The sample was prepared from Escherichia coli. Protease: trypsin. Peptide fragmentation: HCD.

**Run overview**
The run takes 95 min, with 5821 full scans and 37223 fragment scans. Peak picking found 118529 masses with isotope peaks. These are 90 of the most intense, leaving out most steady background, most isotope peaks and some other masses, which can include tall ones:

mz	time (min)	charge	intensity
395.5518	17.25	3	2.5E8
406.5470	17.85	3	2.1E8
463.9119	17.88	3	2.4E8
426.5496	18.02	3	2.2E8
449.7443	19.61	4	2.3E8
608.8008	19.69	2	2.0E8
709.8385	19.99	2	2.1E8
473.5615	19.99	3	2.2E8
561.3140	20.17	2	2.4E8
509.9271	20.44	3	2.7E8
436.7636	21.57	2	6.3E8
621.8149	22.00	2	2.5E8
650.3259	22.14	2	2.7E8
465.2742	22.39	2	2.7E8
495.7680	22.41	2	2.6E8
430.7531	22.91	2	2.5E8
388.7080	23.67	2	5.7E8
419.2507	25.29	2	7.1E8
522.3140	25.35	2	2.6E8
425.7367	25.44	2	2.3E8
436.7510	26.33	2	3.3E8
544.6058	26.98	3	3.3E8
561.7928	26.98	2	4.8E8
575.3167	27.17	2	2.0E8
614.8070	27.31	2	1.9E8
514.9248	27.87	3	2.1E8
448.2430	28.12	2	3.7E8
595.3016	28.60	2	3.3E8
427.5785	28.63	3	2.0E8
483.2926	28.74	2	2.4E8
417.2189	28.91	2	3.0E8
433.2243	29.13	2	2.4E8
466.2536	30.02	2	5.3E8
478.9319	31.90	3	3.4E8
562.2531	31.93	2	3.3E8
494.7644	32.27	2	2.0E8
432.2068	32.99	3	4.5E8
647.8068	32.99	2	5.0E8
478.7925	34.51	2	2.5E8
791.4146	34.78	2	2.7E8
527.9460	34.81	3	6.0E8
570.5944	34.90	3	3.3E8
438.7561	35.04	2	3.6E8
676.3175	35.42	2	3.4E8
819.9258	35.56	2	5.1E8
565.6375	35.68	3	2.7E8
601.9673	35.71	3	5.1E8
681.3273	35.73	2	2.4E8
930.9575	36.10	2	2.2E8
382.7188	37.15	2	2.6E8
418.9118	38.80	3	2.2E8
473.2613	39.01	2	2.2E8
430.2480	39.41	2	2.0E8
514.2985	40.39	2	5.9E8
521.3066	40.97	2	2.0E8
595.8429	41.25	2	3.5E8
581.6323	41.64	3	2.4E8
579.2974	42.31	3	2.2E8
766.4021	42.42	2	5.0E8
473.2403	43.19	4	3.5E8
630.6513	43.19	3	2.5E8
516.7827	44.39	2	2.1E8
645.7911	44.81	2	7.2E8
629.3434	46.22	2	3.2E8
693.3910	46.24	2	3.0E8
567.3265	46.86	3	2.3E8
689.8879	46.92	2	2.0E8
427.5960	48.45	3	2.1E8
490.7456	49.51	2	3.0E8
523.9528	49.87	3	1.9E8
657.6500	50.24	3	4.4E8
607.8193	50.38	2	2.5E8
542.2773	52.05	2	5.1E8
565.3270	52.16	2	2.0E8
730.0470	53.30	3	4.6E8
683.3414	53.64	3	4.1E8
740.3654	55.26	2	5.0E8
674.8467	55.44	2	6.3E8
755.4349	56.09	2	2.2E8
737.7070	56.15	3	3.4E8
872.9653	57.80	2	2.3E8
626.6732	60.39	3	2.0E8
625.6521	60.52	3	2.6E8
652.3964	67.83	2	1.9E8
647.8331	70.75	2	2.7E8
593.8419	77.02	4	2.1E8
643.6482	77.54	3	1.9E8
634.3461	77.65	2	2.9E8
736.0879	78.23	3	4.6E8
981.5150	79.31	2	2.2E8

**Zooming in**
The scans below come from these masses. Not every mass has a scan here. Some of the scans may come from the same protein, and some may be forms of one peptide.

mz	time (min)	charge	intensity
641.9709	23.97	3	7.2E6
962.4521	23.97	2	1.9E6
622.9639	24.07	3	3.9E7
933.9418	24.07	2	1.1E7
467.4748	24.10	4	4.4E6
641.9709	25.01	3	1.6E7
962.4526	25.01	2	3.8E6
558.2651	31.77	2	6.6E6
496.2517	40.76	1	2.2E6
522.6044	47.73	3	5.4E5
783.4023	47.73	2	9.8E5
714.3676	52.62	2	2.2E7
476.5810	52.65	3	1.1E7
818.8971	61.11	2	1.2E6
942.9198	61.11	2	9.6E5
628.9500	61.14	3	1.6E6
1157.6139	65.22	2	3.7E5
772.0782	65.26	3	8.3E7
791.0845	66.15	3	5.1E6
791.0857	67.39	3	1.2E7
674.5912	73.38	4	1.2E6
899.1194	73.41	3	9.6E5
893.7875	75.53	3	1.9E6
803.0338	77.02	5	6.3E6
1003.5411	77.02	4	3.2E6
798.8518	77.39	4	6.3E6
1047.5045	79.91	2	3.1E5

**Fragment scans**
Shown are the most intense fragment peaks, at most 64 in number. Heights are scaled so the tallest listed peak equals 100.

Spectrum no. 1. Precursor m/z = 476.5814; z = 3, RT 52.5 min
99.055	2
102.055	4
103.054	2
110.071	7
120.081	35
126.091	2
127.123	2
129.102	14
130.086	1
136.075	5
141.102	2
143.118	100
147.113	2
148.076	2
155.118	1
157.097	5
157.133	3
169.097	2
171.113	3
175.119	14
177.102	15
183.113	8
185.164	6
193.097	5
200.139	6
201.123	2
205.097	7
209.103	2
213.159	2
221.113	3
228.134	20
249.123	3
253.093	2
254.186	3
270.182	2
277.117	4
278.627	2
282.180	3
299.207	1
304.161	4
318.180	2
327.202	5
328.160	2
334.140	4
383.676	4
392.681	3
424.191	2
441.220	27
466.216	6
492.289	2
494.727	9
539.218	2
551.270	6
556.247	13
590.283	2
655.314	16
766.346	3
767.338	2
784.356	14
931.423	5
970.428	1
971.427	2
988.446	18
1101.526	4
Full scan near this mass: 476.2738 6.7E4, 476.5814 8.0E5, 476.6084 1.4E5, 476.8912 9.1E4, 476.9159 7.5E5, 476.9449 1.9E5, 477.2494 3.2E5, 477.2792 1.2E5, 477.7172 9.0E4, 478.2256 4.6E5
ID: [Carbamidomethyl]-LGVLGFEVDHER
Certainty: 90%
Protein: Acetate kinase (ackA, P0A6A5)
Fragment assignments:
99.055	2	none
102.055	4	E immonium
103.054	2	none
110.071	7	H immonium
120.081	35	F immonium
126.091	2	none
127.123	2	none
129.102	14	GV-CO internal
130.086	1	none
136.075	5	none
141.102	2	none
143.118	100	a(1)
147.113	2	none
148.076	2	none
155.118	1	none
157.097	5	GV internal
157.133	3	none
169.097	2	none
171.113	3	b(1)
175.119	14	y(1)
177.102	15	GF-CO internal
183.113	8	none
185.164	6	VL-CO internal
193.097	5	none
200.139	6	a(2)
201.123	2	none
205.097	7	GF internal
209.103	2	none
213.159	2	VL internal
221.113	3	y(3)(2+)
228.134	20	b(2)
249.123	3	FE-CO internal
253.093	2	DH internal
254.186	3	none
270.182	2	GVL internal
277.117	4	FE internal
278.627	2	y(4)(2+)
282.180	3	none
299.207	1	a(3)
304.161	4	y(2)
318.180	2	LGF internal
327.202	5	b(3)
328.160	2	y(5)(2+)
334.140	4	GFE internal
383.676	4	y(6)-H2O(2+)
392.681	3	y(6)(2+)
424.191	2	y(3)-NH3
441.220	27	y(3)
466.216	6	y(7)(2+)
492.289	2	none
494.727	9	y(8)(2+)
539.218	2	y(4)-NH3
551.270	6	y(9)(2+)
556.247	13	y(4)
590.283	2	none
655.314	16	y(5)
766.346	3	y(6)-H2O
767.338	2	none
784.356	14	y(6)
931.423	5	y(7)
970.428	1	y(8)-H2O
971.427	2	y(8)-NH3
988.446	18	y(8)
1101.526	4	y(9)

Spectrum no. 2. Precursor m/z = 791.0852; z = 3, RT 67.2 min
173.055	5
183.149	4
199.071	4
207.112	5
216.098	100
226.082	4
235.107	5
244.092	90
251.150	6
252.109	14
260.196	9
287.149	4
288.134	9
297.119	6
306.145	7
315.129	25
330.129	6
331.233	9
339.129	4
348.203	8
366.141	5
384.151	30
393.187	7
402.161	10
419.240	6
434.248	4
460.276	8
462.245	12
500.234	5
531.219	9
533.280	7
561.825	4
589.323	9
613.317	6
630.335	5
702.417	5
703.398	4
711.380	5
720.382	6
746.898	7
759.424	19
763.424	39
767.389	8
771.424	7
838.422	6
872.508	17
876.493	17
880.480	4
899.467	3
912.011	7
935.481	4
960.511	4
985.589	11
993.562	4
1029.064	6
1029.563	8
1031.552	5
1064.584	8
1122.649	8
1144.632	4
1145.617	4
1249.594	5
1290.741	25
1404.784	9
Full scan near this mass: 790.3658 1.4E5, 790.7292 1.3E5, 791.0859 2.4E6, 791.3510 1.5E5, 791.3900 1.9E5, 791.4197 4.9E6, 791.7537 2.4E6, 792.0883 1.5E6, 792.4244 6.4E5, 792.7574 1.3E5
ID: [Carbamidomethyl]-DAASFAPLHNPAHLIGIEEALK
Certainty: 85%
Protein: Acetate kinase (ackA, P0A6A5)
Fragment assignments:
173.055	5	b(1)
183.149	4	none
199.071	4	none
207.112	5	SF-CO internal
216.098	100	a(2)
226.082	4	b(2)-H2O
235.107	5	SF internal
244.092	90	b(2)
251.150	6	LH internal
252.109	14	HN internal
260.196	9	y(2)
287.149	4	none
288.134	9	ASF-H2O internal
297.119	6	b(3)-H2O
306.145	7	ASF internal
315.129	25	b(3)
330.129	6	EEA internal
331.233	9	y(3)
339.129	4	none
348.203	8	PLH internal
366.141	5	none
384.151	30	b(4)-H2O
393.187	7	none
402.161	10	b(4)
419.240	6	APLH internal
434.248	4	none
460.276	8	y(4)
462.245	12	PLHN internal
500.234	5	none
531.219	9	b(5)-H2O
533.280	7	none
561.825	4	y(10)(2+)
589.323	9	y(5)
613.317	6	none
630.335	5	PLHNPA internal
702.417	5	none
703.398	4	none
711.380	5	none
720.382	6	none
746.898	7	none
759.424	19	y(7)
763.424	39	none
767.389	8	none
771.424	7	y(14)(2+)
838.422	6	none
872.508	17	y(8)
876.493	17	y(16)(2+)
880.480	4	none
899.467	3	none
912.011	7	y(17)(2+)
935.481	4	none
960.511	4	none
985.589	11	y(9)
993.562	4	none
1029.064	6	y(19)(2+)
1029.563	8	y(19)(2+) M+1
1031.552	5	none
1064.584	8	y(20)(2+)
1122.649	8	y(10)
1144.632	4	none
1145.617	4	none
1249.594	5	b(12)
1290.741	25	y(12)
1404.784	9	y(13)

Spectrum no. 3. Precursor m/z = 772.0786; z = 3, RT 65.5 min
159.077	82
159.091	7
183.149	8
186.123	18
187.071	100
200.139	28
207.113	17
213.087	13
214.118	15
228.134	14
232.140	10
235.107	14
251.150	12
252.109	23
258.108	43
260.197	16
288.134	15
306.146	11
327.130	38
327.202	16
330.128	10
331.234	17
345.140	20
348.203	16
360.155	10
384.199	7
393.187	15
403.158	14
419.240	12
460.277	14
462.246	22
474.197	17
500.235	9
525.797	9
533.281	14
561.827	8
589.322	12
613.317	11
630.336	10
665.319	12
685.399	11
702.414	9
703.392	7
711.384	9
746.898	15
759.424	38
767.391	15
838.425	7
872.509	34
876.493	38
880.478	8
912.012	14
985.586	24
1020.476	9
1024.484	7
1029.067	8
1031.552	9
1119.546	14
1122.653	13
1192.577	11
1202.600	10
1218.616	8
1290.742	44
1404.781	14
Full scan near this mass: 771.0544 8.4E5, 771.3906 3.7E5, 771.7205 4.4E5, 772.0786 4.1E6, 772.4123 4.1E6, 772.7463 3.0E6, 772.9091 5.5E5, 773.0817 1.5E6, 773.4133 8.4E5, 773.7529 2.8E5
Against scan 2, the neutral mass is about 57.02 Da lighter. Shared peaks include scan 2's y(9), y(10), y(10)(2+), y(12), y(13), y(16)(2+), y(17)(2+) and y(19)(2+). Moved by the same mass: that scan's b(2) to 187.071, b(3) to 258.108, b(4) to 345.140, b(12) to 1192.577.
ID: DAASFAPLHNPAHLIGIEEALK
Certainty: 99%
Protein: Acetate kinase (ackA, P0A6A5)
Fragment assignments:
159.077	82	a(2)
159.091	7	none
183.149	8	none
186.123	18	none
187.071	100	b(2)
200.139	28	none
207.113	17	SF-CO internal
213.087	13	none
214.118	15	none
228.134	14	none
232.140	10	none
235.107	14	SF internal
251.150	12	LH internal
252.109	23	HN internal
258.108	43	b(3)
260.197	16	y(2)
288.134	15	ASF-H2O internal
306.146	11	ASF internal
327.130	38	b(4)-H2O
327.202	16	none
330.128	10	EEA internal
331.234	17	y(3)
345.140	20	b(4)
348.203	16	PLH internal
360.155	10	none
384.199	7	none
393.187	15	none
403.158	14	none
419.240	12	APLH internal
460.277	14	y(4)
462.246	22	PLHN internal
474.197	17	b(5)-H2O
500.235	9	none
525.797	9	none
533.281	14	none
561.827	8	y(10)(2+)
589.322	12	y(5)
613.317	11	none
630.336	10	PLHNPA internal
665.319	12	b(13)(2+)
685.399	11	none
702.414	9	none
703.392	7	none
711.384	9	none
746.898	15	none
759.424	38	y(7)
767.391	15	none
838.425	7	none
872.509	34	y(8)
876.493	38	y(16)(2+)
880.478	8	none
912.012	14	y(17)(2+)
985.586	24	y(9)
1020.476	9	none
1024.484	7	b(10)
1029.067	8	y(19)(2+)
1031.552	9	none
1119.546	14	none
1122.653	13	y(10)
1192.577	11	b(12)
1202.600	10	none
1218.616	8	none
1290.742	44	y(12)
1404.781	14	y(13)

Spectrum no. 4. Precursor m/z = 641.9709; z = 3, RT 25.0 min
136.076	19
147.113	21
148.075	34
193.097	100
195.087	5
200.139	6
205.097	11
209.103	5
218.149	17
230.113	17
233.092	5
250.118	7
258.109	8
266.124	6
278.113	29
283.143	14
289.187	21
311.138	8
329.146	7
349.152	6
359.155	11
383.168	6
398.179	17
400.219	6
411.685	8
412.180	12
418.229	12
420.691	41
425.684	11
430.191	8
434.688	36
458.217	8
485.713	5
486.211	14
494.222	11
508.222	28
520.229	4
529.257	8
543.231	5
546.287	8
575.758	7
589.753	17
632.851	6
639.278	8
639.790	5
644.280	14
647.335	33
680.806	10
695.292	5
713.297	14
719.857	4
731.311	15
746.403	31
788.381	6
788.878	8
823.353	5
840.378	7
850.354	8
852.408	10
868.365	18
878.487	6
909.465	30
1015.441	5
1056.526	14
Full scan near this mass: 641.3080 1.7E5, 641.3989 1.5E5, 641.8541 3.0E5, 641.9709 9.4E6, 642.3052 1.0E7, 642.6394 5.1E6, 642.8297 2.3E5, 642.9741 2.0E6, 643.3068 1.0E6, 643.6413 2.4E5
ID: [Carbamidomethyl]-YGAHGTSHFYVTQEAAK
Certainty: 90%
Protein: Acetate kinase (ackA, P0A6A5)
Fragment assignments:
136.076	19	Y immonium
147.113	21	y(1)
148.075	34	none
193.097	100	a(1)
195.087	5	HG internal
200.139	6	y(2)-H2O
205.097	11	none
209.103	5	AH internal
218.149	17	y(2)
230.113	17	TQ internal
233.092	5	none
250.118	7	a(2)
258.109	8	QE internal
266.124	6	GAH internal
278.113	29	b(2)
283.143	14	FY-CO internal
289.187	21	y(3)
311.138	8	FY internal
329.146	7	QEA internal
349.152	6	b(3)
359.155	11	TQE internal
383.168	6	HGTS internal
398.179	17	none
400.219	6	y(4)-H2O
411.685	8	none
412.180	12	none
418.229	12	y(4)
420.691	41	none
425.684	11	b(8)-H2O(2+)
430.191	8	TQEA internal
434.688	36	b(8)(2+)
458.217	8	a(4)
485.713	5	none
486.211	14	b(4)
494.222	11	none
508.222	28	b(9)(2+)
520.229	4	none
529.257	8	y(5)-NH3
543.231	5	b(5)
546.287	8	y(5)
575.758	7	none
589.753	17	b(10)(2+)
632.851	6	none
639.278	8	none
639.790	5	none
644.280	14	b(6)
647.335	33	y(6)
680.806	10	b(12)-H2O(2+)
695.292	5	none
713.297	14	b(7)-H2O
719.857	4	y(13)(2+)
731.311	15	b(7)
746.403	31	y(7)
788.381	6	y(14)(2+)
788.878	8	y(14)(2+) M+1
823.353	5	none
840.378	7	a(8)
850.354	8	b(8)-H2O
852.408	10	y(16)(2+)
868.365	18	b(8)
878.487	6	none
909.465	30	y(8)
1015.441	5	b(9)
1056.526	14	y(9)

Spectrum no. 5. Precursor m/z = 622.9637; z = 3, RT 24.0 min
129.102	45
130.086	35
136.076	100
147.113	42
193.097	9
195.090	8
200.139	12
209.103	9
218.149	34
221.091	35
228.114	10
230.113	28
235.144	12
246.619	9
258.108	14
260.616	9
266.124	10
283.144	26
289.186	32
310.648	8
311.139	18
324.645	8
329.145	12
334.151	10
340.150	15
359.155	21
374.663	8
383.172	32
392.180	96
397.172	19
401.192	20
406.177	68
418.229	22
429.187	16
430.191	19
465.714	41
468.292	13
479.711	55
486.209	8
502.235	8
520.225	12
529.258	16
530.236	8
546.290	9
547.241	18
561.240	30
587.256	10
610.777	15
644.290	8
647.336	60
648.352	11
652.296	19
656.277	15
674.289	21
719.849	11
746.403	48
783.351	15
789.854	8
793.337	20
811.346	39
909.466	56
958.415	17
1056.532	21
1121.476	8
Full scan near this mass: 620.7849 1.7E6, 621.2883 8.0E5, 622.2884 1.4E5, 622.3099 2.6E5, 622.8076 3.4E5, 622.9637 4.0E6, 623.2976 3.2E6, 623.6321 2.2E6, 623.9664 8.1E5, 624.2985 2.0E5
Compared with scan 4, this peptide measures about 57.02 Da lighter. The peaks in common include scan 4's y(3), y(4), y(5), y(6), y(7), y(8), y(9) and y(13)(2+). Moved by the same mass: scan 4's b(2) to 221.091, b(4) to 429.187, b(5) to 486.209, b(6) to 587.256, b(7) to 674.289.
ID: YGAHGTSHFYVTQEAAK
Certainty: 99%
Protein: Acetate kinase (ackA, P0A6A5)
Fragment assignments:
129.102	45	y(1)-H2O
130.086	35	y(1)-NH3
136.076	100	Y immonium
147.113	42	y(1)
193.097	9	a(2)
195.090	8	none
200.139	12	y(2)-H2O
209.103	9	AH internal
218.149	34	y(2)
221.091	35	b(2)
228.114	10	none
230.113	28	TQ internal
235.144	12	none
246.619	9	none
258.108	14	QE internal
260.616	9	none
266.124	10	GAH internal
283.144	26	FY-CO internal
289.186	32	y(3)
310.648	8	none
311.139	18	FY internal
324.645	8	none
329.145	12	QEA internal
334.151	10	none
340.150	15	none
359.155	21	TQE internal
374.663	8	none
383.172	32	none
392.180	96	none
397.172	19	b(8)-H2O(2+)
401.192	20	a(4)
406.177	68	b(8)(2+)
418.229	22	y(4)
429.187	16	b(4)
430.191	19	TQEA internal
465.714	41	none
468.292	13	none
479.711	55	b(9)(2+)
486.209	8	b(5)
502.235	8	none
520.225	12	none
529.258	16	y(5)-NH3
530.236	8	none
546.290	9	y(5)
547.241	18	none
561.240	30	b(10)(2+)
587.256	10	b(6)
610.777	15	b(11)(2+)
644.290	8	none
647.336	60	y(6)
648.352	11	none
652.296	19	b(12)-H2O(2+)
656.277	15	b(7)-H2O
674.289	21	b(7)
719.849	11	y(13)(2+)
746.403	48	y(7)
783.351	15	a(8)
789.854	8	b(14)(2+)
793.337	20	b(8)-H2O
811.346	39	b(8)
909.466	56	y(8)
958.415	17	b(9)
1056.532	21	y(9)
1121.476	8	b(10)

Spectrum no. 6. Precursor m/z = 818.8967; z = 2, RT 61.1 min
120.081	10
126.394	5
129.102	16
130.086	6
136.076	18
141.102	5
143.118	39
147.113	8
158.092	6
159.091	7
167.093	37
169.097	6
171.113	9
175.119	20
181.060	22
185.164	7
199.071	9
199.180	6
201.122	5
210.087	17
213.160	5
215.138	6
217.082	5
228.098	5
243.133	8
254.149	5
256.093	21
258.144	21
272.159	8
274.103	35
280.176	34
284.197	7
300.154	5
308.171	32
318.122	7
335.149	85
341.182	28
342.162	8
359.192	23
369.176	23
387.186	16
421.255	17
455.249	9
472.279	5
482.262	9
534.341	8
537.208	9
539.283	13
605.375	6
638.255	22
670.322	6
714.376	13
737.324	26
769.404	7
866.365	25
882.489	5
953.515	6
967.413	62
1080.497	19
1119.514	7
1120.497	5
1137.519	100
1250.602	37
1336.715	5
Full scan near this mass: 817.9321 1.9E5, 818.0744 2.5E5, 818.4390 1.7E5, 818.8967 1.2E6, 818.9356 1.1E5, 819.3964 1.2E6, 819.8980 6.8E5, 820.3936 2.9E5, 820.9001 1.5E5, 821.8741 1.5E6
ID: ESGLLGLTEVTSDC[Carbamidomethyl]R
Certainty: 99%
Protein: Acetate kinase (ackA, P0A6A5)
Fragment assignments:
120.081	10	none
126.394	5	none
129.102	16	none
130.086	6	none
136.076	18	none
141.102	5	none
143.118	39	GL-CO internal
147.113	8	none
158.092	6	y(1)-NH3
159.091	7	none
167.093	37	none
169.097	6	none
171.113	9	GL internal
175.119	20	y(1)
181.060	22	none
185.164	7	none
199.071	9	b(2)-H2O
199.180	6	none
201.122	5	VT internal
210.087	17	none
213.160	5	none
215.138	6	LT internal
217.082	5	b(2)
228.098	5	none
243.133	8	none
254.149	5	GLT-H2O internal
256.093	21	b(3)-H2O
258.144	21	SGL internal
272.159	8	GLT internal
274.103	35	b(3)
280.176	34	none
284.197	7	GLL internal
300.154	5	none
308.171	32	none
318.122	7	y(2)-NH3
335.149	85	y(2)
341.182	28	none
342.162	8	none
359.192	23	a(4)
369.176	23	b(4)-H2O
387.186	16	b(4)
421.255	17	none
455.249	9	none
472.279	5	none
482.262	9	b(5)-H2O
534.341	8	none
537.208	9	y(4)
539.283	13	b(6)-H2O
605.375	6	none
638.255	22	y(5)
670.322	6	none
714.376	13	none
737.324	26	y(6)
769.404	7	none
866.365	25	y(7)
882.489	5	none
953.515	6	none
967.413	62	y(8)
1080.497	19	y(9)
1119.514	7	y(10)-H2O
1120.497	5	y(10)-NH3
1137.519	100	y(10)
1250.602	37	y(11)
1336.715	5	none

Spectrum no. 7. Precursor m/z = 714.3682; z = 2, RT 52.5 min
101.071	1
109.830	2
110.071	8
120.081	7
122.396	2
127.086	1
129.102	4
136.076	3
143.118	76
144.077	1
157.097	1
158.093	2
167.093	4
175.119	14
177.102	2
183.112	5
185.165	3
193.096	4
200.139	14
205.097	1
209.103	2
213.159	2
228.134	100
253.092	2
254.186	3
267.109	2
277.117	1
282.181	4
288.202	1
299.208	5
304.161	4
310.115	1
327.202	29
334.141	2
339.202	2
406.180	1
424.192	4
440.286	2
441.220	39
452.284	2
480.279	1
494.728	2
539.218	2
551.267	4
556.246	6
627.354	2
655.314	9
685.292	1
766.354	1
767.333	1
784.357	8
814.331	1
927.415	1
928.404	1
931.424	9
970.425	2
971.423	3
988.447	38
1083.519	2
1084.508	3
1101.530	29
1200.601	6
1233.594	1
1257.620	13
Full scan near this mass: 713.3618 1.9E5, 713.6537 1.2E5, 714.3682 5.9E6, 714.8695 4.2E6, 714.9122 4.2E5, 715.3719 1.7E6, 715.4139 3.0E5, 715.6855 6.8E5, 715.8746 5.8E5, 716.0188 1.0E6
Same neutral mass as scan 1, in a different charge state and at about the same time. Shared peaks include scan 1's y(4), y(5), y(6), y(7), y(8), y(8)(2+), y(9) and y(9)(2+).
ID: [Carbamidomethyl]-LGVLGFEVDHER
Certainty: 85%
Protein: Acetate kinase (ackA, P0A6A5)
Fragment assignments:
101.071	1	none
109.830	2	none
110.071	8	H immonium
120.081	7	F immonium
122.396	2	none
127.086	1	none
129.102	4	GV-CO internal
136.076	3	none
143.118	76	a(1)
144.077	1	none
157.097	1	GV internal
158.093	2	y(1)-NH3
167.093	4	none
175.119	14	y(1)
177.102	2	GF-CO internal
183.112	5	none
185.165	3	VL-CO internal
193.096	4	none
200.139	14	a(2)
205.097	1	GF internal
209.103	2	none
213.159	2	VL internal
228.134	100	b(2)
253.092	2	DH internal
254.186	3	none
267.109	2	HE internal
277.117	1	FE internal
282.181	4	none
288.202	1	none
299.208	5	a(3)
304.161	4	y(2)
310.115	1	none
327.202	29	b(3)
334.141	2	GFE internal
339.202	2	none
406.180	1	none
424.192	4	y(3)-NH3
440.286	2	b(4)
441.220	39	y(3)
452.284	2	none
480.279	1	none
494.728	2	y(8)(2+)
539.218	2	y(4)-NH3
551.267	4	y(9)(2+)
556.246	6	y(4)
627.354	2	none
655.314	9	y(5)
685.292	1	none
766.354	1	none
767.333	1	y(6)-NH3
784.357	8	y(6)
814.331	1	none
927.415	1	none
928.404	1	none
931.424	9	y(7)
970.425	2	none
971.423	3	y(8)-NH3
988.447	38	y(8)
1083.519	2	y(9)-H2O
1084.508	3	y(9)-NH3
1101.530	29	y(9)
1200.601	6	y(10)
1233.594	1	none
1257.620	13	y(11)

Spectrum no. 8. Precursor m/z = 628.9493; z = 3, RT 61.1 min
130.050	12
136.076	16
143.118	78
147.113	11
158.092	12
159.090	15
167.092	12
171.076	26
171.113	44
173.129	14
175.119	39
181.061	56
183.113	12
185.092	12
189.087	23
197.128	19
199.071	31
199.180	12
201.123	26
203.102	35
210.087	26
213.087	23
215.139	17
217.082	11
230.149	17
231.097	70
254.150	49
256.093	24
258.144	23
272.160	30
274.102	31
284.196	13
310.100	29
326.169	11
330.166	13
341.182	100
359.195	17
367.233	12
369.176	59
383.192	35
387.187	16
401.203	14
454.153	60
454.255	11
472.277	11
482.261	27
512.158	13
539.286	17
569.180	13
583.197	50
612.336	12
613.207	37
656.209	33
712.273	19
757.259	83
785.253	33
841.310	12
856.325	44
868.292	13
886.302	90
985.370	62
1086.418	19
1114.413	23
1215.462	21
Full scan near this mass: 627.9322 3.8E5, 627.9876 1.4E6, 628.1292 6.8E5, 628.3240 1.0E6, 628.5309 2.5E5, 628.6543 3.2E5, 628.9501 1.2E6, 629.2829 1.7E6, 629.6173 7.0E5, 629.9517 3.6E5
Relative to scan 6, this peptide measures about 248.05 Da heavier. Recurring here: scan 6's b(2), b(3), b(4) and y(1). Shifted by that mass: that scan's y(2) to 583.197, y(4) to 785.253, y(5) to 886.302, y(6) to 985.370, y(7) to 1114.413.
ID: ESGLLGLTEVTSDC[Glutathione]R
Certainty: 90%
Protein: Acetate kinase (ackA, P0A6A5)
Fragment assignments:
130.050	12	none
136.076	16	none
143.118	78	none
147.113	11	none
158.092	12	y(1)-NH3
159.090	15	none
167.092	12	none
171.076	26	none
171.113	44	none
173.129	14	none
175.119	39	y(1)
181.061	56	none
183.113	12	none
185.092	12	none
189.087	23	a(2)
197.128	19	none
199.071	31	b(2)-H2O
199.180	12	none
201.123	26	none
203.102	35	none
210.087	26	none
213.087	23	none
215.139	17	none
217.082	11	b(2)
230.149	17	none
231.097	70	none
254.150	49	GLT-H2O internal
256.093	24	b(3)-H2O
258.144	23	SGL internal
272.160	30	GLT internal
274.102	31	b(3)
284.196	13	GLL internal
310.100	29	none
326.169	11	none
330.166	13	TEV internal
341.182	100	none
359.195	17	a(4)
367.233	12	none
369.176	59	b(4)-H2O
383.192	35	none
387.187	16	b(4)
401.203	14	GLTE internal
454.153	60	none
454.255	11	none
472.277	11	none
482.261	27	b(5)-H2O
512.158	13	none
539.286	17	b(6)-H2O
569.180	13	none
583.197	50	y(2)
612.336	12	none
613.207	37	none
656.209	33	none
712.273	19	none
757.259	83	none
785.253	33	y(4)
841.310	12	none
856.325	44	none
868.292	13	y(5)-H2O
886.302	90	y(5)
985.370	62	y(6)
1086.418	19	none
1114.413	23	y(7)
1215.462	21	y(8)

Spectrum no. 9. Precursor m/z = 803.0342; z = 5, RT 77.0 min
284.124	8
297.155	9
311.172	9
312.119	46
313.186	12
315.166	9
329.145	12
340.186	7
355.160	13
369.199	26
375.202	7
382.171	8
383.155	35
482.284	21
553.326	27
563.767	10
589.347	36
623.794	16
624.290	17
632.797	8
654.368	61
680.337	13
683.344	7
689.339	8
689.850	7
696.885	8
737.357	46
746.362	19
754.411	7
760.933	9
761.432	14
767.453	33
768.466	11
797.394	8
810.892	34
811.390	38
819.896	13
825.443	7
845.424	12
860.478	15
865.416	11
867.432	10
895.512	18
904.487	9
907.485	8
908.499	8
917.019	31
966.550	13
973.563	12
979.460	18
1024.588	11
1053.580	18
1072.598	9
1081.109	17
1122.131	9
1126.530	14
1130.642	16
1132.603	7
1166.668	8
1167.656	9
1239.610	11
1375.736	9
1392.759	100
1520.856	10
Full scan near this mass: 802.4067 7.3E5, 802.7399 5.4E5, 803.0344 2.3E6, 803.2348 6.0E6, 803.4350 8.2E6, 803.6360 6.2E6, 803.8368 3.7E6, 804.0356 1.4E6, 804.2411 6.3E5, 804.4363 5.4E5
ID: QEAALGAGAAHSEALNFIVNTILAQKPELSAQLTAIGHR
Certainty: 99%
Protein: Acetate kinase (ackA, P0A6A5)
Fragment assignments:
284.124	8	none
297.155	9	VNT-H2O internal
311.172	9	none
312.119	46	b(3)-NH3
313.186	12	LAQ internal
315.166	9	VNT internal
329.145	12	b(3)
340.186	7	PEL internal
355.160	13	none
369.199	26	y(3)
375.202	7	LNF internal
382.171	8	b(4)-H2O
383.155	35	b(4)-NH3
482.284	21	y(4)
553.326	27	y(5)
563.767	10	none
589.347	36	none
623.794	16	b(14)-H2O(2+)
624.290	17	none
632.797	8	b(14)(2+)
654.368	61	y(6)
680.337	13	b(8)-H2O
683.344	7	none
689.339	8	b(15)(2+)
689.850	7	none
696.885	8	y(13)(2+)
737.357	46	b(16)-H2O(2+)
746.362	19	b(16)(2+)
754.411	7	none
760.933	9	y(14)(2+)
761.432	14	y(14)(2+) M+1
767.453	33	y(7)
768.466	11	none
797.394	8	none
810.892	34	b(17)-H2O(2+)
811.390	38	b(17)-NH3(2+)
819.896	13	b(17)(2+)
825.443	7	none
845.424	12	none
860.478	15	y(16)(2+)
865.416	11	none
867.432	10	b(18)-H2O(2+)
895.512	18	y(8)
904.487	9	none
907.485	8	none
908.499	8	y(17)-NH3(2+)
917.019	31	y(17)(2+)
966.550	13	y(9)
973.563	12	y(18)(2+)
979.460	18	none
1024.588	11	none
1053.580	18	y(10)
1072.598	9	y(20)-NH3(2+)
1081.109	17	y(20)(2+)
1122.131	9	y(21)-NH3(2+)
1126.530	14	none
1130.642	16	y(21)(2+)
1132.603	7	none
1166.668	8	y(11)
1167.656	9	none
1239.610	11	none
1375.736	9	y(13)-NH3
1392.759	100	y(13)
1520.856	10	y(14)

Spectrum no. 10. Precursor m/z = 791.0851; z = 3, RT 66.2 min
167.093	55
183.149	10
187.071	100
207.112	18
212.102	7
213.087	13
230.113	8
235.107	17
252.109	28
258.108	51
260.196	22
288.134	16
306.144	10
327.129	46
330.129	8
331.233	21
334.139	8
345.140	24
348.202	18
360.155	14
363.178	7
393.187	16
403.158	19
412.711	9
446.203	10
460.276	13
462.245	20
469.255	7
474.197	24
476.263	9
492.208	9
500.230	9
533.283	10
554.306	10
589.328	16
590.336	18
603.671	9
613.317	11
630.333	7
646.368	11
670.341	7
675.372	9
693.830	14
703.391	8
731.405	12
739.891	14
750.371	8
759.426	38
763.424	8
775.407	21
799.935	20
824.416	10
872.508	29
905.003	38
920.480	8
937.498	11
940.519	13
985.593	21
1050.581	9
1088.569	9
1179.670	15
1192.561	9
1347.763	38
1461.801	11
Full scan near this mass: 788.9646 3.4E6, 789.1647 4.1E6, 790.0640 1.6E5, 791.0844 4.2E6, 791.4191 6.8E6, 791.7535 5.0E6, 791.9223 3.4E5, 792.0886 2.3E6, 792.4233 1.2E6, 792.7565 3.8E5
Same precursor as scan 2. A modification may sit on another residue here, which would move the fragments between the two sites. Recurring here: scan 2's y(2), y(3), y(4), y(7), y(8) and y(9).
ID: DAASFAPLHNPAH[Carbamidomethyl]LIGIEEALK
Certainty: 90%
Protein: Acetate kinase (ackA, P0A6A5)
Fragment assignments:
167.093	55	none
183.149	10	none
187.071	100	b(2)
207.112	18	SF-CO internal
212.102	7	NP internal
213.087	13	none
230.113	8	a(3)
235.107	17	SF internal
252.109	28	HN internal
258.108	51	b(3)
260.196	22	y(2)
288.134	16	ASF-H2O internal
306.144	10	ASF internal
327.129	46	b(4)-H2O
330.129	8	EEA internal
331.233	21	y(3)
334.139	8	none
345.140	24	b(4)
348.202	18	PLH internal
360.155	14	none
363.178	7	PAH[Carbamidomethyl] internal
393.187	16	none
403.158	19	none
412.711	9	none
446.203	10	none
460.276	13	y(4)
462.245	20	PLHN internal
469.255	7	none
474.197	24	b(5)-H2O
476.263	9	PAH[Carbamidomethyl]L internal
492.208	9	b(5)
500.230	9	none
533.283	10	none
554.306	10	none
589.328	16	none
590.336	18	y(10)(2+)
603.671	9	none
613.317	11	none
630.333	7	PLHNPA internal
646.368	11	PAH[Carbamidomethyl]LIG internal
670.341	7	none
675.372	9	none
693.830	14	b(13)(2+)
703.391	8	none
731.405	12	y(13)(2+)
739.891	14	none
750.371	8	b(14)(2+)
759.426	38	y(7)
763.424	8	none
775.407	21	none
799.935	20	y(14)(2+)
824.416	10	none
872.508	29	y(8)
905.003	38	y(16)(2+)
920.480	8	none
937.498	11	none
940.519	13	y(17)(2+)
985.593	21	y(9)
1050.581	9	none
1088.569	9	none
1179.670	15	y(10)
1192.561	9	none
1347.763	38	y(12)
1461.801	11	y(13)

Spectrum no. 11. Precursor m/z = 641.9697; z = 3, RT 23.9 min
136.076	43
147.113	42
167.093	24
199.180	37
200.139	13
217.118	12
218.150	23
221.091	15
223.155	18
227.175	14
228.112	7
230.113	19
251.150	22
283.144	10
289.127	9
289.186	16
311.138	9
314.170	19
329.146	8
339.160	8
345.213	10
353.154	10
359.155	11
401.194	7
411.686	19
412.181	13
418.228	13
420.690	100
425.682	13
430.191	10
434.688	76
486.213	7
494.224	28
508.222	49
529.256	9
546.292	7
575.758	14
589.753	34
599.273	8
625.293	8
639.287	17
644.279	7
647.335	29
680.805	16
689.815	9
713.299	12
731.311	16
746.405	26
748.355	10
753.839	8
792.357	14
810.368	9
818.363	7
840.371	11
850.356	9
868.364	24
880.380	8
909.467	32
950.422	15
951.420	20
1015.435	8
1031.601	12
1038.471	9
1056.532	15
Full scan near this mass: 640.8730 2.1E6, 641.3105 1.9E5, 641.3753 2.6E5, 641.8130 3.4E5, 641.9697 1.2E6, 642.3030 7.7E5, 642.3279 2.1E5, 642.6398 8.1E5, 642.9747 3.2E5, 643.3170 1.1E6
ID: unidentified

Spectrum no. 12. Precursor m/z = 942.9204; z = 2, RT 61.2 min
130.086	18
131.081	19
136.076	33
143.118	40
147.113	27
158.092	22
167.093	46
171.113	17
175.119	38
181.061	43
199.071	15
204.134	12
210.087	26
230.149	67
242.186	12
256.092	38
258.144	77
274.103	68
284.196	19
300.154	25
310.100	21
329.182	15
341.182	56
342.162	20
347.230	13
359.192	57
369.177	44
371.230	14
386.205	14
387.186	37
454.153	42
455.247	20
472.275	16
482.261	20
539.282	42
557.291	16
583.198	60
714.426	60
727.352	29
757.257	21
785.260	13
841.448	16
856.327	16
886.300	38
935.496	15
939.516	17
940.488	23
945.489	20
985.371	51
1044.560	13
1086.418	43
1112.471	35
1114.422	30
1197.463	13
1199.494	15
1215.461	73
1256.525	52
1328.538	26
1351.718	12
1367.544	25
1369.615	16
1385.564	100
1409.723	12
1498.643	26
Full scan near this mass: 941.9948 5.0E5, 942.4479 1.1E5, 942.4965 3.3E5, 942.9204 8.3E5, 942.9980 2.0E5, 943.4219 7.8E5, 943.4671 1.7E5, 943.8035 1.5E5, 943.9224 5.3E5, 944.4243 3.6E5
The same neutral mass as scan 8, in a different charge state and at about the same time. The peaks in common include scan 8's b(4), y(1), y(2), y(4), y(5), y(6), y(7) and y(8).
ID: ESGLLGLTEVTSDC[Glutathione]R
Certainty: 90%
Protein: Acetate kinase (ackA, P0A6A5)
Fragment assignments:
130.086	18	none
131.081	19	none
136.076	33	none
143.118	40	GL-CO internal
147.113	27	none
158.092	22	y(1)-NH3
167.093	46	none
171.113	17	GL internal
175.119	38	y(1)
181.061	43	none
199.071	15	b(2)-H2O
204.134	12	none
210.087	26	none
230.149	67	none
242.186	12	none
256.092	38	b(3)-H2O
258.144	77	SGL internal
274.103	68	b(3)
284.196	19	GLL internal
300.154	25	none
310.100	21	none
329.182	15	none
341.182	56	none
342.162	20	none
347.230	13	none
359.192	57	a(4)
369.177	44	b(4)-H2O
371.230	14	SGLL internal
386.205	14	none
387.186	37	b(4)
454.153	42	none
455.247	20	none
472.275	16	none
482.261	20	b(5)-H2O
539.282	42	b(6)-H2O
557.291	16	b(6)
583.198	60	y(2)
714.426	60	none
727.352	29	none
757.257	21	none
785.260	13	y(4)
841.448	16	none
856.327	16	none
886.300	38	y(5)
935.496	15	none
939.516	17	none
940.488	23	none
945.489	20	none
985.371	51	y(6)
1044.560	13	none
1086.418	43	none
1112.471	35	none
1114.422	30	y(7)
1197.463	13	none
1199.494	15	none
1215.461	73	y(8)
1256.525	52	none
1328.538	26	y(9)
1351.718	12	none
1367.544	25	y(10)-H2O
1369.615	16	none
1385.564	100	y(10)
1409.723	12	none
1498.643	26	y(11)

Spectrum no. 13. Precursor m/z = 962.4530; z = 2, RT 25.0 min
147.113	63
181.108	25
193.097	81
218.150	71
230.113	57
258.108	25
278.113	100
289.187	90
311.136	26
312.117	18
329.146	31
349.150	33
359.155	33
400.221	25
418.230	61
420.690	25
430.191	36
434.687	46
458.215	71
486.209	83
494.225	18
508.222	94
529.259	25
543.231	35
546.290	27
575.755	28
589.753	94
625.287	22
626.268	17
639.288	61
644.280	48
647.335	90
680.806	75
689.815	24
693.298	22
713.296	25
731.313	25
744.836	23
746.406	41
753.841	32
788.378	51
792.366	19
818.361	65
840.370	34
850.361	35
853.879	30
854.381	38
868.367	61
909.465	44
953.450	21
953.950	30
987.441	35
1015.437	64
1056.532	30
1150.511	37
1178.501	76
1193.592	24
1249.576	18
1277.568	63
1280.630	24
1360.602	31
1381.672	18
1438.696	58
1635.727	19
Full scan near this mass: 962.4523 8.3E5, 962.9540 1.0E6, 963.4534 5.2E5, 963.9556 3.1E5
Same neutral mass as scan 4, in a different charge state and at about the same time. The peaks in common include that scan's y(3), y(4), y(5), y(6), y(7), y(8), y(9) and y(14)(2+).
ID: [Carbamidomethyl]-YGAHGTSHFYVTQEAAK
Certainty: 75%
Protein: Acetate kinase (ackA, P0A6A5), if the peptide is right
Fragment assignments:
147.113	63	y(1)
181.108	25	none
193.097	81	a(1)
218.150	71	y(2)
230.113	57	TQ internal
258.108	25	QE internal
278.113	100	b(2)
289.187	90	y(3)
311.136	26	FY internal
312.117	18	none
329.146	31	QEA internal
349.150	33	b(3)
359.155	33	TQE internal
400.221	25	y(4)-H2O
418.230	61	y(4)
420.690	25	none
430.191	36	TQEA internal
434.687	46	b(8)(2+)
458.215	71	a(4)
486.209	83	b(4)
494.225	18	none
508.222	94	b(9)(2+)
529.259	25	y(5)-NH3
543.231	35	b(5)
546.290	27	y(5)
575.755	28	none
589.753	94	b(10)(2+)
625.287	22	none
626.268	17	b(6)-H2O
639.288	61	b(11)(2+)
644.280	48	b(6)
647.335	90	y(6)
680.806	75	b(12)-H2O(2+)
689.815	24	b(12)(2+)
693.298	22	none
713.296	25	b(7)-H2O
731.313	25	b(7)
744.836	23	b(13)-H2O(2+)
746.406	41	y(7)
753.841	32	b(13)(2+)
788.378	51	y(14)(2+)
792.366	19	none
818.361	65	b(14)(2+)
840.370	34	a(8)
850.361	35	b(8)-H2O
853.879	30	b(15)(2+)
854.381	38	b(15)(2+) M+1
868.367	61	b(8)
909.465	44	y(8)
953.450	21	prec-H2O(2+)
953.950	30	prec-H2O(2+) M+1
987.441	35	a(9)
1015.437	64	b(9)
1056.532	30	y(9)
1150.511	37	a(10)
1178.501	76	b(10)
1193.592	24	y(10)
1249.576	18	a(11)
1277.568	63	b(11)
1280.630	24	y(11)
1360.602	31	b(12)-H2O
1381.672	18	y(12)
1438.696	58	y(13)
1635.727	19	b(14)

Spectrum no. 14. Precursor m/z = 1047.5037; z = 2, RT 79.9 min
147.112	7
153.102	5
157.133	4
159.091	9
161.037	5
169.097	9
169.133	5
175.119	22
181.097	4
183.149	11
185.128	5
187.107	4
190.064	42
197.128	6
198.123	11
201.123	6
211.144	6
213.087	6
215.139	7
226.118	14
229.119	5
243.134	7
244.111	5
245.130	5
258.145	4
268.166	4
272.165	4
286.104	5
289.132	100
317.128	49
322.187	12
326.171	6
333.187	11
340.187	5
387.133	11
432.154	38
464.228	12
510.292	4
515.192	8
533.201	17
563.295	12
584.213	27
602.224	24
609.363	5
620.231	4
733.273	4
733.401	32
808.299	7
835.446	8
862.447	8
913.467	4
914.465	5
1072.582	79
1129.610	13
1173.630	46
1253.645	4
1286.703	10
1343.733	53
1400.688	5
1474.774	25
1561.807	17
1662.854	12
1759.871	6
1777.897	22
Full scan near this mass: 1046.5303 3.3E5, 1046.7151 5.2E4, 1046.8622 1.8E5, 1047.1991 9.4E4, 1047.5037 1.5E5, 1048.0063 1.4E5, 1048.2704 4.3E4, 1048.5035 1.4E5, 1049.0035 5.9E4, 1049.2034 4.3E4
ID: [Carbamidomethyl]-C[Carbamidomethyl]VDTSMGLTPLEGLVMGTR
Certainty: 70%
Protein: Acetate kinase (ackA, P0A6A5), if the peptide is right
Fragment assignments:
147.112	7	none
153.102	5	none
157.133	4	none
159.091	9	none
161.037	5	none
169.097	9	none
169.133	5	none
175.119	22	y(1)
181.097	4	none
183.149	11	PL-CO internal
185.128	5	none
187.107	4	none
190.064	42	a(1)
197.128	6	LT-H2O internal
198.123	11	none
201.123	6	none
211.144	6	PL internal
213.087	6	none
215.139	7	LT internal
226.118	14	none
229.119	5	none
243.134	7	LE internal
244.111	5	none
245.130	5	none
258.145	4	none
268.166	4	none
272.165	4	none
286.104	5	none
289.132	100	a(2)
317.128	49	b(2)
322.187	12	none
326.171	6	none
333.187	11	y(3)
340.187	5	PLE internal
387.133	11	none
432.154	38	b(3)
464.228	12	y(4)
510.292	4	PLEGL internal
515.192	8	b(4)-H2O
533.201	17	b(4)
563.295	12	y(5)
584.213	27	none
602.224	24	b(5)-H2O
609.363	5	PLEGLV internal
620.231	4	b(5)
733.273	4	none
733.401	32	y(7)
808.299	7	b(7)
835.446	8	none
862.447	8	y(8)
913.467	4	none
914.465	5	none
1072.582	79	y(10)
1129.610	13	none
1173.630	46	y(11)
1253.645	4	none
1286.703	10	y(12)
1343.733	53	y(13)
1400.688	5	none
1474.774	25	y(14)
1561.807	17	y(15)
1662.854	12	y(16)
1759.871	6	y(17)-H2O
1777.897	22	none

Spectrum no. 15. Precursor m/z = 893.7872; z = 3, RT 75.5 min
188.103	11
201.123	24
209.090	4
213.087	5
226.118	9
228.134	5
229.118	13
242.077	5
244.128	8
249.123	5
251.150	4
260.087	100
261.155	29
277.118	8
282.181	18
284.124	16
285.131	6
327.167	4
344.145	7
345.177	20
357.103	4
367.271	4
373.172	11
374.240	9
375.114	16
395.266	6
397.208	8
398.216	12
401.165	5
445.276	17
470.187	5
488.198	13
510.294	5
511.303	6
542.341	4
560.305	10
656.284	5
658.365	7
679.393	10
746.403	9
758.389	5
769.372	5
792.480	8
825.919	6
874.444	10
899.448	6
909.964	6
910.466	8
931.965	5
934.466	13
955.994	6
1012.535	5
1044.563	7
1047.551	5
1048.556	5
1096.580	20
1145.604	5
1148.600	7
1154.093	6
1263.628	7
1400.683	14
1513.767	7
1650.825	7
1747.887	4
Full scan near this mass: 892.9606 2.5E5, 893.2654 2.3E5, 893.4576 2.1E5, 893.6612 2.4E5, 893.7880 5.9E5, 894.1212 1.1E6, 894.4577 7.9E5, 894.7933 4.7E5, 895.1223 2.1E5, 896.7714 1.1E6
ID: SGDIDPAIIFHLHDTLGMSVDAINK
Certainty: 99%
Protein: Acetate kinase (ackA, P0A6A5)
Fragment assignments:
188.103	11	none
201.123	24	DI-CO internal
209.090	4	none
213.087	5	DP internal
226.118	9	none
228.134	5	IN internal
229.118	13	DI internal
242.077	5	b(3)-H2O
244.128	8	y(2)-NH3
249.123	5	none
251.150	4	HL internal
260.087	100	b(3)
261.155	29	y(2)
277.118	8	none
282.181	18	PAI internal
284.124	16	DPA internal
285.131	6	none
327.167	4	none
344.145	7	DID internal
345.177	20	a(4)
357.103	4	none
367.271	4	none
373.172	11	b(4)
374.240	9	y(3)
375.114	16	none
395.266	6	PAII internal
397.208	8	IDPA internal
398.216	12	IFH internal
401.165	5	GDID internal
445.276	17	y(4)
470.187	5	b(5)-H2O
488.198	13	b(5)
510.294	5	none
511.303	6	IIFH internal
542.341	4	none
560.305	10	y(5)
656.284	5	b(7)
658.365	7	none
679.393	10	PAIIFH internal
746.403	9	y(7)
758.389	5	none
769.372	5	b(8)
792.480	8	none
825.919	6	y(15)(2+)
874.444	10	none
899.448	6	y(16)(2+)
909.964	6	none
910.466	8	none
931.965	5	none
934.466	13	y(9)
955.994	6	y(17)(2+)
1012.535	5	y(18)(2+)
1044.563	7	none
1047.551	5	y(10)
1048.556	5	y(10) M+1
1096.580	20	y(20)(2+)
1145.604	5	none
1148.600	7	y(11)
1154.093	6	y(21)(2+)
1263.628	7	y(12)
1400.683	14	y(13)
1513.767	7	y(14)
1650.825	7	y(15)
1747.887	4	none

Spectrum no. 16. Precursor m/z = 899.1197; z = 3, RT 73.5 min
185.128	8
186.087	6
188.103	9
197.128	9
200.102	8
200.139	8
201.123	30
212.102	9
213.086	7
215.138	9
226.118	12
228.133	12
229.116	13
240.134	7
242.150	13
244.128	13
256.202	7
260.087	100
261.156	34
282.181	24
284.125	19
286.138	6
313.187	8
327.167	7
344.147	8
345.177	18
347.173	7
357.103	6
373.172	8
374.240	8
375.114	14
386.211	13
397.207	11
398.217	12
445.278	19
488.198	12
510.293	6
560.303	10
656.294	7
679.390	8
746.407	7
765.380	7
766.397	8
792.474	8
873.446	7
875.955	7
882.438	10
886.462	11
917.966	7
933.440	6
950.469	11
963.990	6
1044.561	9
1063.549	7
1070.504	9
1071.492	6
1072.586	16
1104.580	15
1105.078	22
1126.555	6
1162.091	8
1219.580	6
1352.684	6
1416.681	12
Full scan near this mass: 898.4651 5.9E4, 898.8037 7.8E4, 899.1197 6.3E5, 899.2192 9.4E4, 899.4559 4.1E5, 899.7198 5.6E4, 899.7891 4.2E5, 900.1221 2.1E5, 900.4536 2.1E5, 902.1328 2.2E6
Against scan 15, the neutral mass is about 16.00 Da heavier. The peaks in common include scan 15's b(4), b(5), b(7), y(2), y(3), y(4), y(5) and y(7). Shifted by that mass, divided by the ion's charge: scan 15's y(9) to 950.469, y(10) to 1063.549, y(13) to 1416.681, y(17)(2+) to 963.990, y(20)(2+) to 1104.580.
ID: SGDIDPAIIFHLHDTLGM[Oxidation]SVDAINK
Certainty: 99%
Protein: Acetate kinase (ackA, P0A6A5)
Fragment assignments:
185.128	8	none
186.087	6	none
188.103	9	none
197.128	9	none
200.102	8	none
200.139	8	none
201.123	30	none
212.102	9	none
213.086	7	none
215.138	9	none
226.118	12	none
228.133	12	none
229.116	13	none
240.134	7	none
242.150	13	none
244.128	13	y(2)-NH3
256.202	7	none
260.087	100	b(3)
261.156	34	y(2)
282.181	24	PAI internal
284.125	19	DPA internal
286.138	6	GDI internal
313.187	8	none
327.167	7	none
344.147	8	DID internal
345.177	18	a(4)
347.173	7	none
357.103	6	none
373.172	8	b(4)
374.240	8	y(3)
375.114	14	none
386.211	13	none
397.207	11	IDPA internal
398.217	12	IFH internal
445.278	19	y(4)
488.198	12	b(5)
510.293	6	none
560.303	10	y(5)
656.294	7	b(7)
679.390	8	PAIIFH internal
746.407	7	y(7)
765.380	7	y(14)(2+)
766.397	8	none
792.474	8	none
873.446	7	b(16)(2+)
875.955	7	none
882.438	10	none
886.462	11	y(9)-CH4SO
917.966	7	none
933.440	6	y(9)-NH3
950.469	11	y(9)
963.990	6	y(17)(2+)
1044.561	9	none
1063.549	7	y(10)
1070.504	9	none
1071.492	6	none
1072.586	16	y(20)-CH4SO(2+)
1104.580	15	y(20)(2+)
1105.078	22	y(20)(2+) M+1
1126.555	6	none
1162.091	8	y(21)(2+)
1219.580	6	none
1352.684	6	y(13)-CH4SO
1416.681	12	y(13)

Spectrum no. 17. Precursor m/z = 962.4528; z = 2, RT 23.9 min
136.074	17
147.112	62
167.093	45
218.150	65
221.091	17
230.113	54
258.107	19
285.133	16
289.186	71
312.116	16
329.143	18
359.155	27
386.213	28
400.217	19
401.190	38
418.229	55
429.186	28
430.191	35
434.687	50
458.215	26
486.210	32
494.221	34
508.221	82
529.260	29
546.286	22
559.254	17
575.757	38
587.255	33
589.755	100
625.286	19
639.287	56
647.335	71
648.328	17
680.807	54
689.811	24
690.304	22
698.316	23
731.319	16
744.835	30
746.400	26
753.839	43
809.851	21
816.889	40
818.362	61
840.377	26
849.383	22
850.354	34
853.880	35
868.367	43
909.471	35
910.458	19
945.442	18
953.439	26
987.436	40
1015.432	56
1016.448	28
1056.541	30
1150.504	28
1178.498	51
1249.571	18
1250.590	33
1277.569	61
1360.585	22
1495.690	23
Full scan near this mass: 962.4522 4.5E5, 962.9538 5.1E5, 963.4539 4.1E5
The same neutral mass as scan 4, in a different charge state. A modification may sit on another residue here, which would move the fragments between the two sites. The peaks in common include that scan's y(2), y(3), y(4), y(5), y(6), y(7), y(8) and y(9).
ID: YGAHGTSH[Carbamidomethyl]FYVTQEAAK
Certainty: 70%
Protein: Acetate kinase (ackA, P0A6A5), if the peptide is right
Fragment assignments:
136.074	17	Y immonium
147.112	62	y(1)
167.093	45	none
218.150	65	y(2)
221.091	17	b(2)
230.113	54	TQ internal
258.107	19	QE internal
285.133	16	none
289.186	71	y(3)
312.116	16	none
329.143	18	QEA internal
359.155	27	TQE internal
386.213	28	none
400.217	19	y(4)-H2O
401.190	38	a(4)
418.229	55	y(4)
429.186	28	b(4)
430.191	35	TQEA internal
434.687	50	b(8)(2+)
458.215	26	a(5)
486.210	32	b(5)
494.221	34	none
508.221	82	b(9)(2+)
529.260	29	y(5)-NH3
546.286	22	y(5)
559.254	17	none
575.757	38	none
587.255	33	b(6)
589.755	100	b(10)(2+)
625.286	19	none
639.287	56	b(11)(2+)
647.335	71	y(6)
648.328	17	none
680.807	54	b(12)-H2O(2+)
689.811	24	b(12)(2+)
690.304	22	none
698.316	23	none
731.319	16	none
744.835	30	b(13)-H2O(2+)
746.400	26	y(7)
753.839	43	b(13)(2+)
809.851	21	b(14)-NH3(2+)
816.889	40	y(14)(2+)
818.362	61	b(14)(2+)
840.377	26	a(8)
849.383	22	none
850.354	34	b(8)-H2O
853.880	35	b(15)(2+)
868.367	43	b(8)
909.471	35	y(8)
910.458	19	none
945.442	18	none
953.439	26	prec-H2O(2+)
987.436	40	a(9)
1015.432	56	b(9)
1016.448	28	none
1056.541	30	y(9)
1150.504	28	a(10)
1178.498	51	b(10)
1249.571	18	a(11)
1250.590	33	none
1277.569	61	b(11)
1360.585	22	none
1495.690	23	none

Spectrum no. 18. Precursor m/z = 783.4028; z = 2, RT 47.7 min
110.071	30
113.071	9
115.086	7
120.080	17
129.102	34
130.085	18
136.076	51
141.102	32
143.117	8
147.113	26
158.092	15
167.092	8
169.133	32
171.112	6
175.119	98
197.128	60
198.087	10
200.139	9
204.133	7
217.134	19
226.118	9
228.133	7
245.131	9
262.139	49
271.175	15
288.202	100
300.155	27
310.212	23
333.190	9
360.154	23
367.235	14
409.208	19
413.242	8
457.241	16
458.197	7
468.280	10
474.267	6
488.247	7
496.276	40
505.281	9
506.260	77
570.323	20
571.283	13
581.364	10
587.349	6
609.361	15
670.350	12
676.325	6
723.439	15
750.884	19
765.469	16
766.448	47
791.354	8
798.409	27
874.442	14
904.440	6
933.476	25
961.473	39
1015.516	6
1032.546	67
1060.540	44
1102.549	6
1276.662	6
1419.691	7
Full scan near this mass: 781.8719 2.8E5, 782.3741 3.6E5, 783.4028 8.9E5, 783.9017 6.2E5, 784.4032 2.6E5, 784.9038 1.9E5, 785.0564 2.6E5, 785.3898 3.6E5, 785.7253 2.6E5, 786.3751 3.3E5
ID: RDGEIVQYVPFDK
Certainty: 99%
Protein: 1,6-anhydro-N-acetylmuramyl-L-alanine amidase AmpD (ampD, P13016)
Fragment assignments:
110.071	30	none
113.071	9	none
115.086	7	none
120.080	17	F immonium
129.102	34	y(1)-H2O
130.085	18	y(1)-NH3
136.076	51	Y immonium
141.102	32	none
143.117	8	none
147.113	26	y(1)
158.092	15	none
167.092	8	none
169.133	32	none
171.112	6	none
175.119	98	none
197.128	60	none
198.087	10	none
200.139	9	none
204.133	7	none
217.134	19	none
226.118	9	none
228.133	7	none
245.131	9	none
262.139	49	y(2)
271.175	15	none
288.202	100	none
300.155	27	GEI internal
310.212	23	none
333.190	9	none
360.154	23	PFD internal
367.235	14	none
409.208	19	y(3)
413.242	8	none
457.241	16	none
458.197	7	b(4)
468.280	10	none
474.267	6	none
488.247	7	y(4)-H2O
496.276	40	none
505.281	9	none
506.260	77	y(4)
570.323	20	none
571.283	13	b(5)
581.364	10	none
587.349	6	none
609.361	15	none
670.350	12	b(6)
676.325	6	none
723.439	15	none
750.884	19	none
765.469	16	none
766.448	47	none
791.354	8	none
798.409	27	b(7)
874.442	14	none
904.440	6	none
933.476	25	a(8)
961.473	39	b(8)
1015.516	6	none
1032.546	67	a(9)
1060.540	44	b(9)
1102.549	6	none
1276.662	6	y(11)-H2O
1419.691	7	b(12)

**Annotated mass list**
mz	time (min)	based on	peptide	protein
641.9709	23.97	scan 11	unknown	-
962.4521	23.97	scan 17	YGAHGTSH[Carbamidomethyl]FYVTQEAAK (uncertain)	ackA, if the peptide is right
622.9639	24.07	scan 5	YGAHGTSHFYVTQEAAK	ackA
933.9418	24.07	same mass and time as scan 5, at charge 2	YGAHGTSHFYVTQEAAK	ackA
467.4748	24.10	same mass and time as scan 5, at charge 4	YGAHGTSHFYVTQEAAK	ackA
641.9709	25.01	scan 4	[Carbamidomethyl]-YGAHGTSHFYVTQEAAK	ackA
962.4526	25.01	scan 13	[Carbamidomethyl]-YGAHGTSHFYVTQEAAK (uncertain)	ackA, if the peptide is right
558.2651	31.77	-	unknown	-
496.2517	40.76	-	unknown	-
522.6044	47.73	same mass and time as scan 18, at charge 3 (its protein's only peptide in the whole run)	RDGEIVQYVPFDK	ampD (rests on one peptide)
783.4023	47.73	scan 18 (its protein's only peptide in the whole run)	RDGEIVQYVPFDK	ampD (rests on one peptide)
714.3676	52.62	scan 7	[Carbamidomethyl]-LGVLGFEVDHER	ackA
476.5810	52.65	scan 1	[Carbamidomethyl]-LGVLGFEVDHER	ackA
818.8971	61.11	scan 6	ESGLLGLTEVTSDC[Carbamidomethyl]R	ackA
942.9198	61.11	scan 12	ESGLLGLTEVTSDC[Glutathione]R	ackA
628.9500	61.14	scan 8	ESGLLGLTEVTSDC[Glutathione]R	ackA
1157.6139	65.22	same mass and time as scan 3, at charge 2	DAASFAPLHNPAHLIGIEEALK	ackA
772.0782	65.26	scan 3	DAASFAPLHNPAHLIGIEEALK	ackA
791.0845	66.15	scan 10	DAASFAPLHNPAH[Carbamidomethyl]LIGIEEALK	ackA
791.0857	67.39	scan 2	[Carbamidomethyl]-DAASFAPLHNPAHLIGIEEALK	ackA
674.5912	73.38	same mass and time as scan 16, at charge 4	SGDIDPAIIFHLHDTLGM[Oxidation]SVDAINK	ackA
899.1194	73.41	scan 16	SGDIDPAIIFHLHDTLGM[Oxidation]SVDAINK	ackA
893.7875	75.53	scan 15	SGDIDPAIIFHLHDTLGMSVDAINK	ackA
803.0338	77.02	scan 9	QEAALGAGAAHSEALNFIVNTILAQKPELSAQLTAIGHR	ackA
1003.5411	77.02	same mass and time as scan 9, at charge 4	QEAALGAGAAHSEALNFIVNTILAQKPELSAQLTAIGHR	ackA
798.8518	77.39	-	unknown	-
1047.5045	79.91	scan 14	[Carbamidomethyl]-C[Carbamidomethyl]VDTSMGLTPLEGLVMGTR (uncertain)	ackA, if the peptide is right

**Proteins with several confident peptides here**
- Scans 1, 2, 3, 4, 5, 6, 7, 8, 9, 10, 12, 15 and 16: 6 peptides of Acetate kinase (ackA, P0A6A5). These scans cover residues 53-91, 115-136, 179-195, 244-268, 273-287 and 349-360 of its 400 residues. Scans 13, 14 and 17 may belong here too.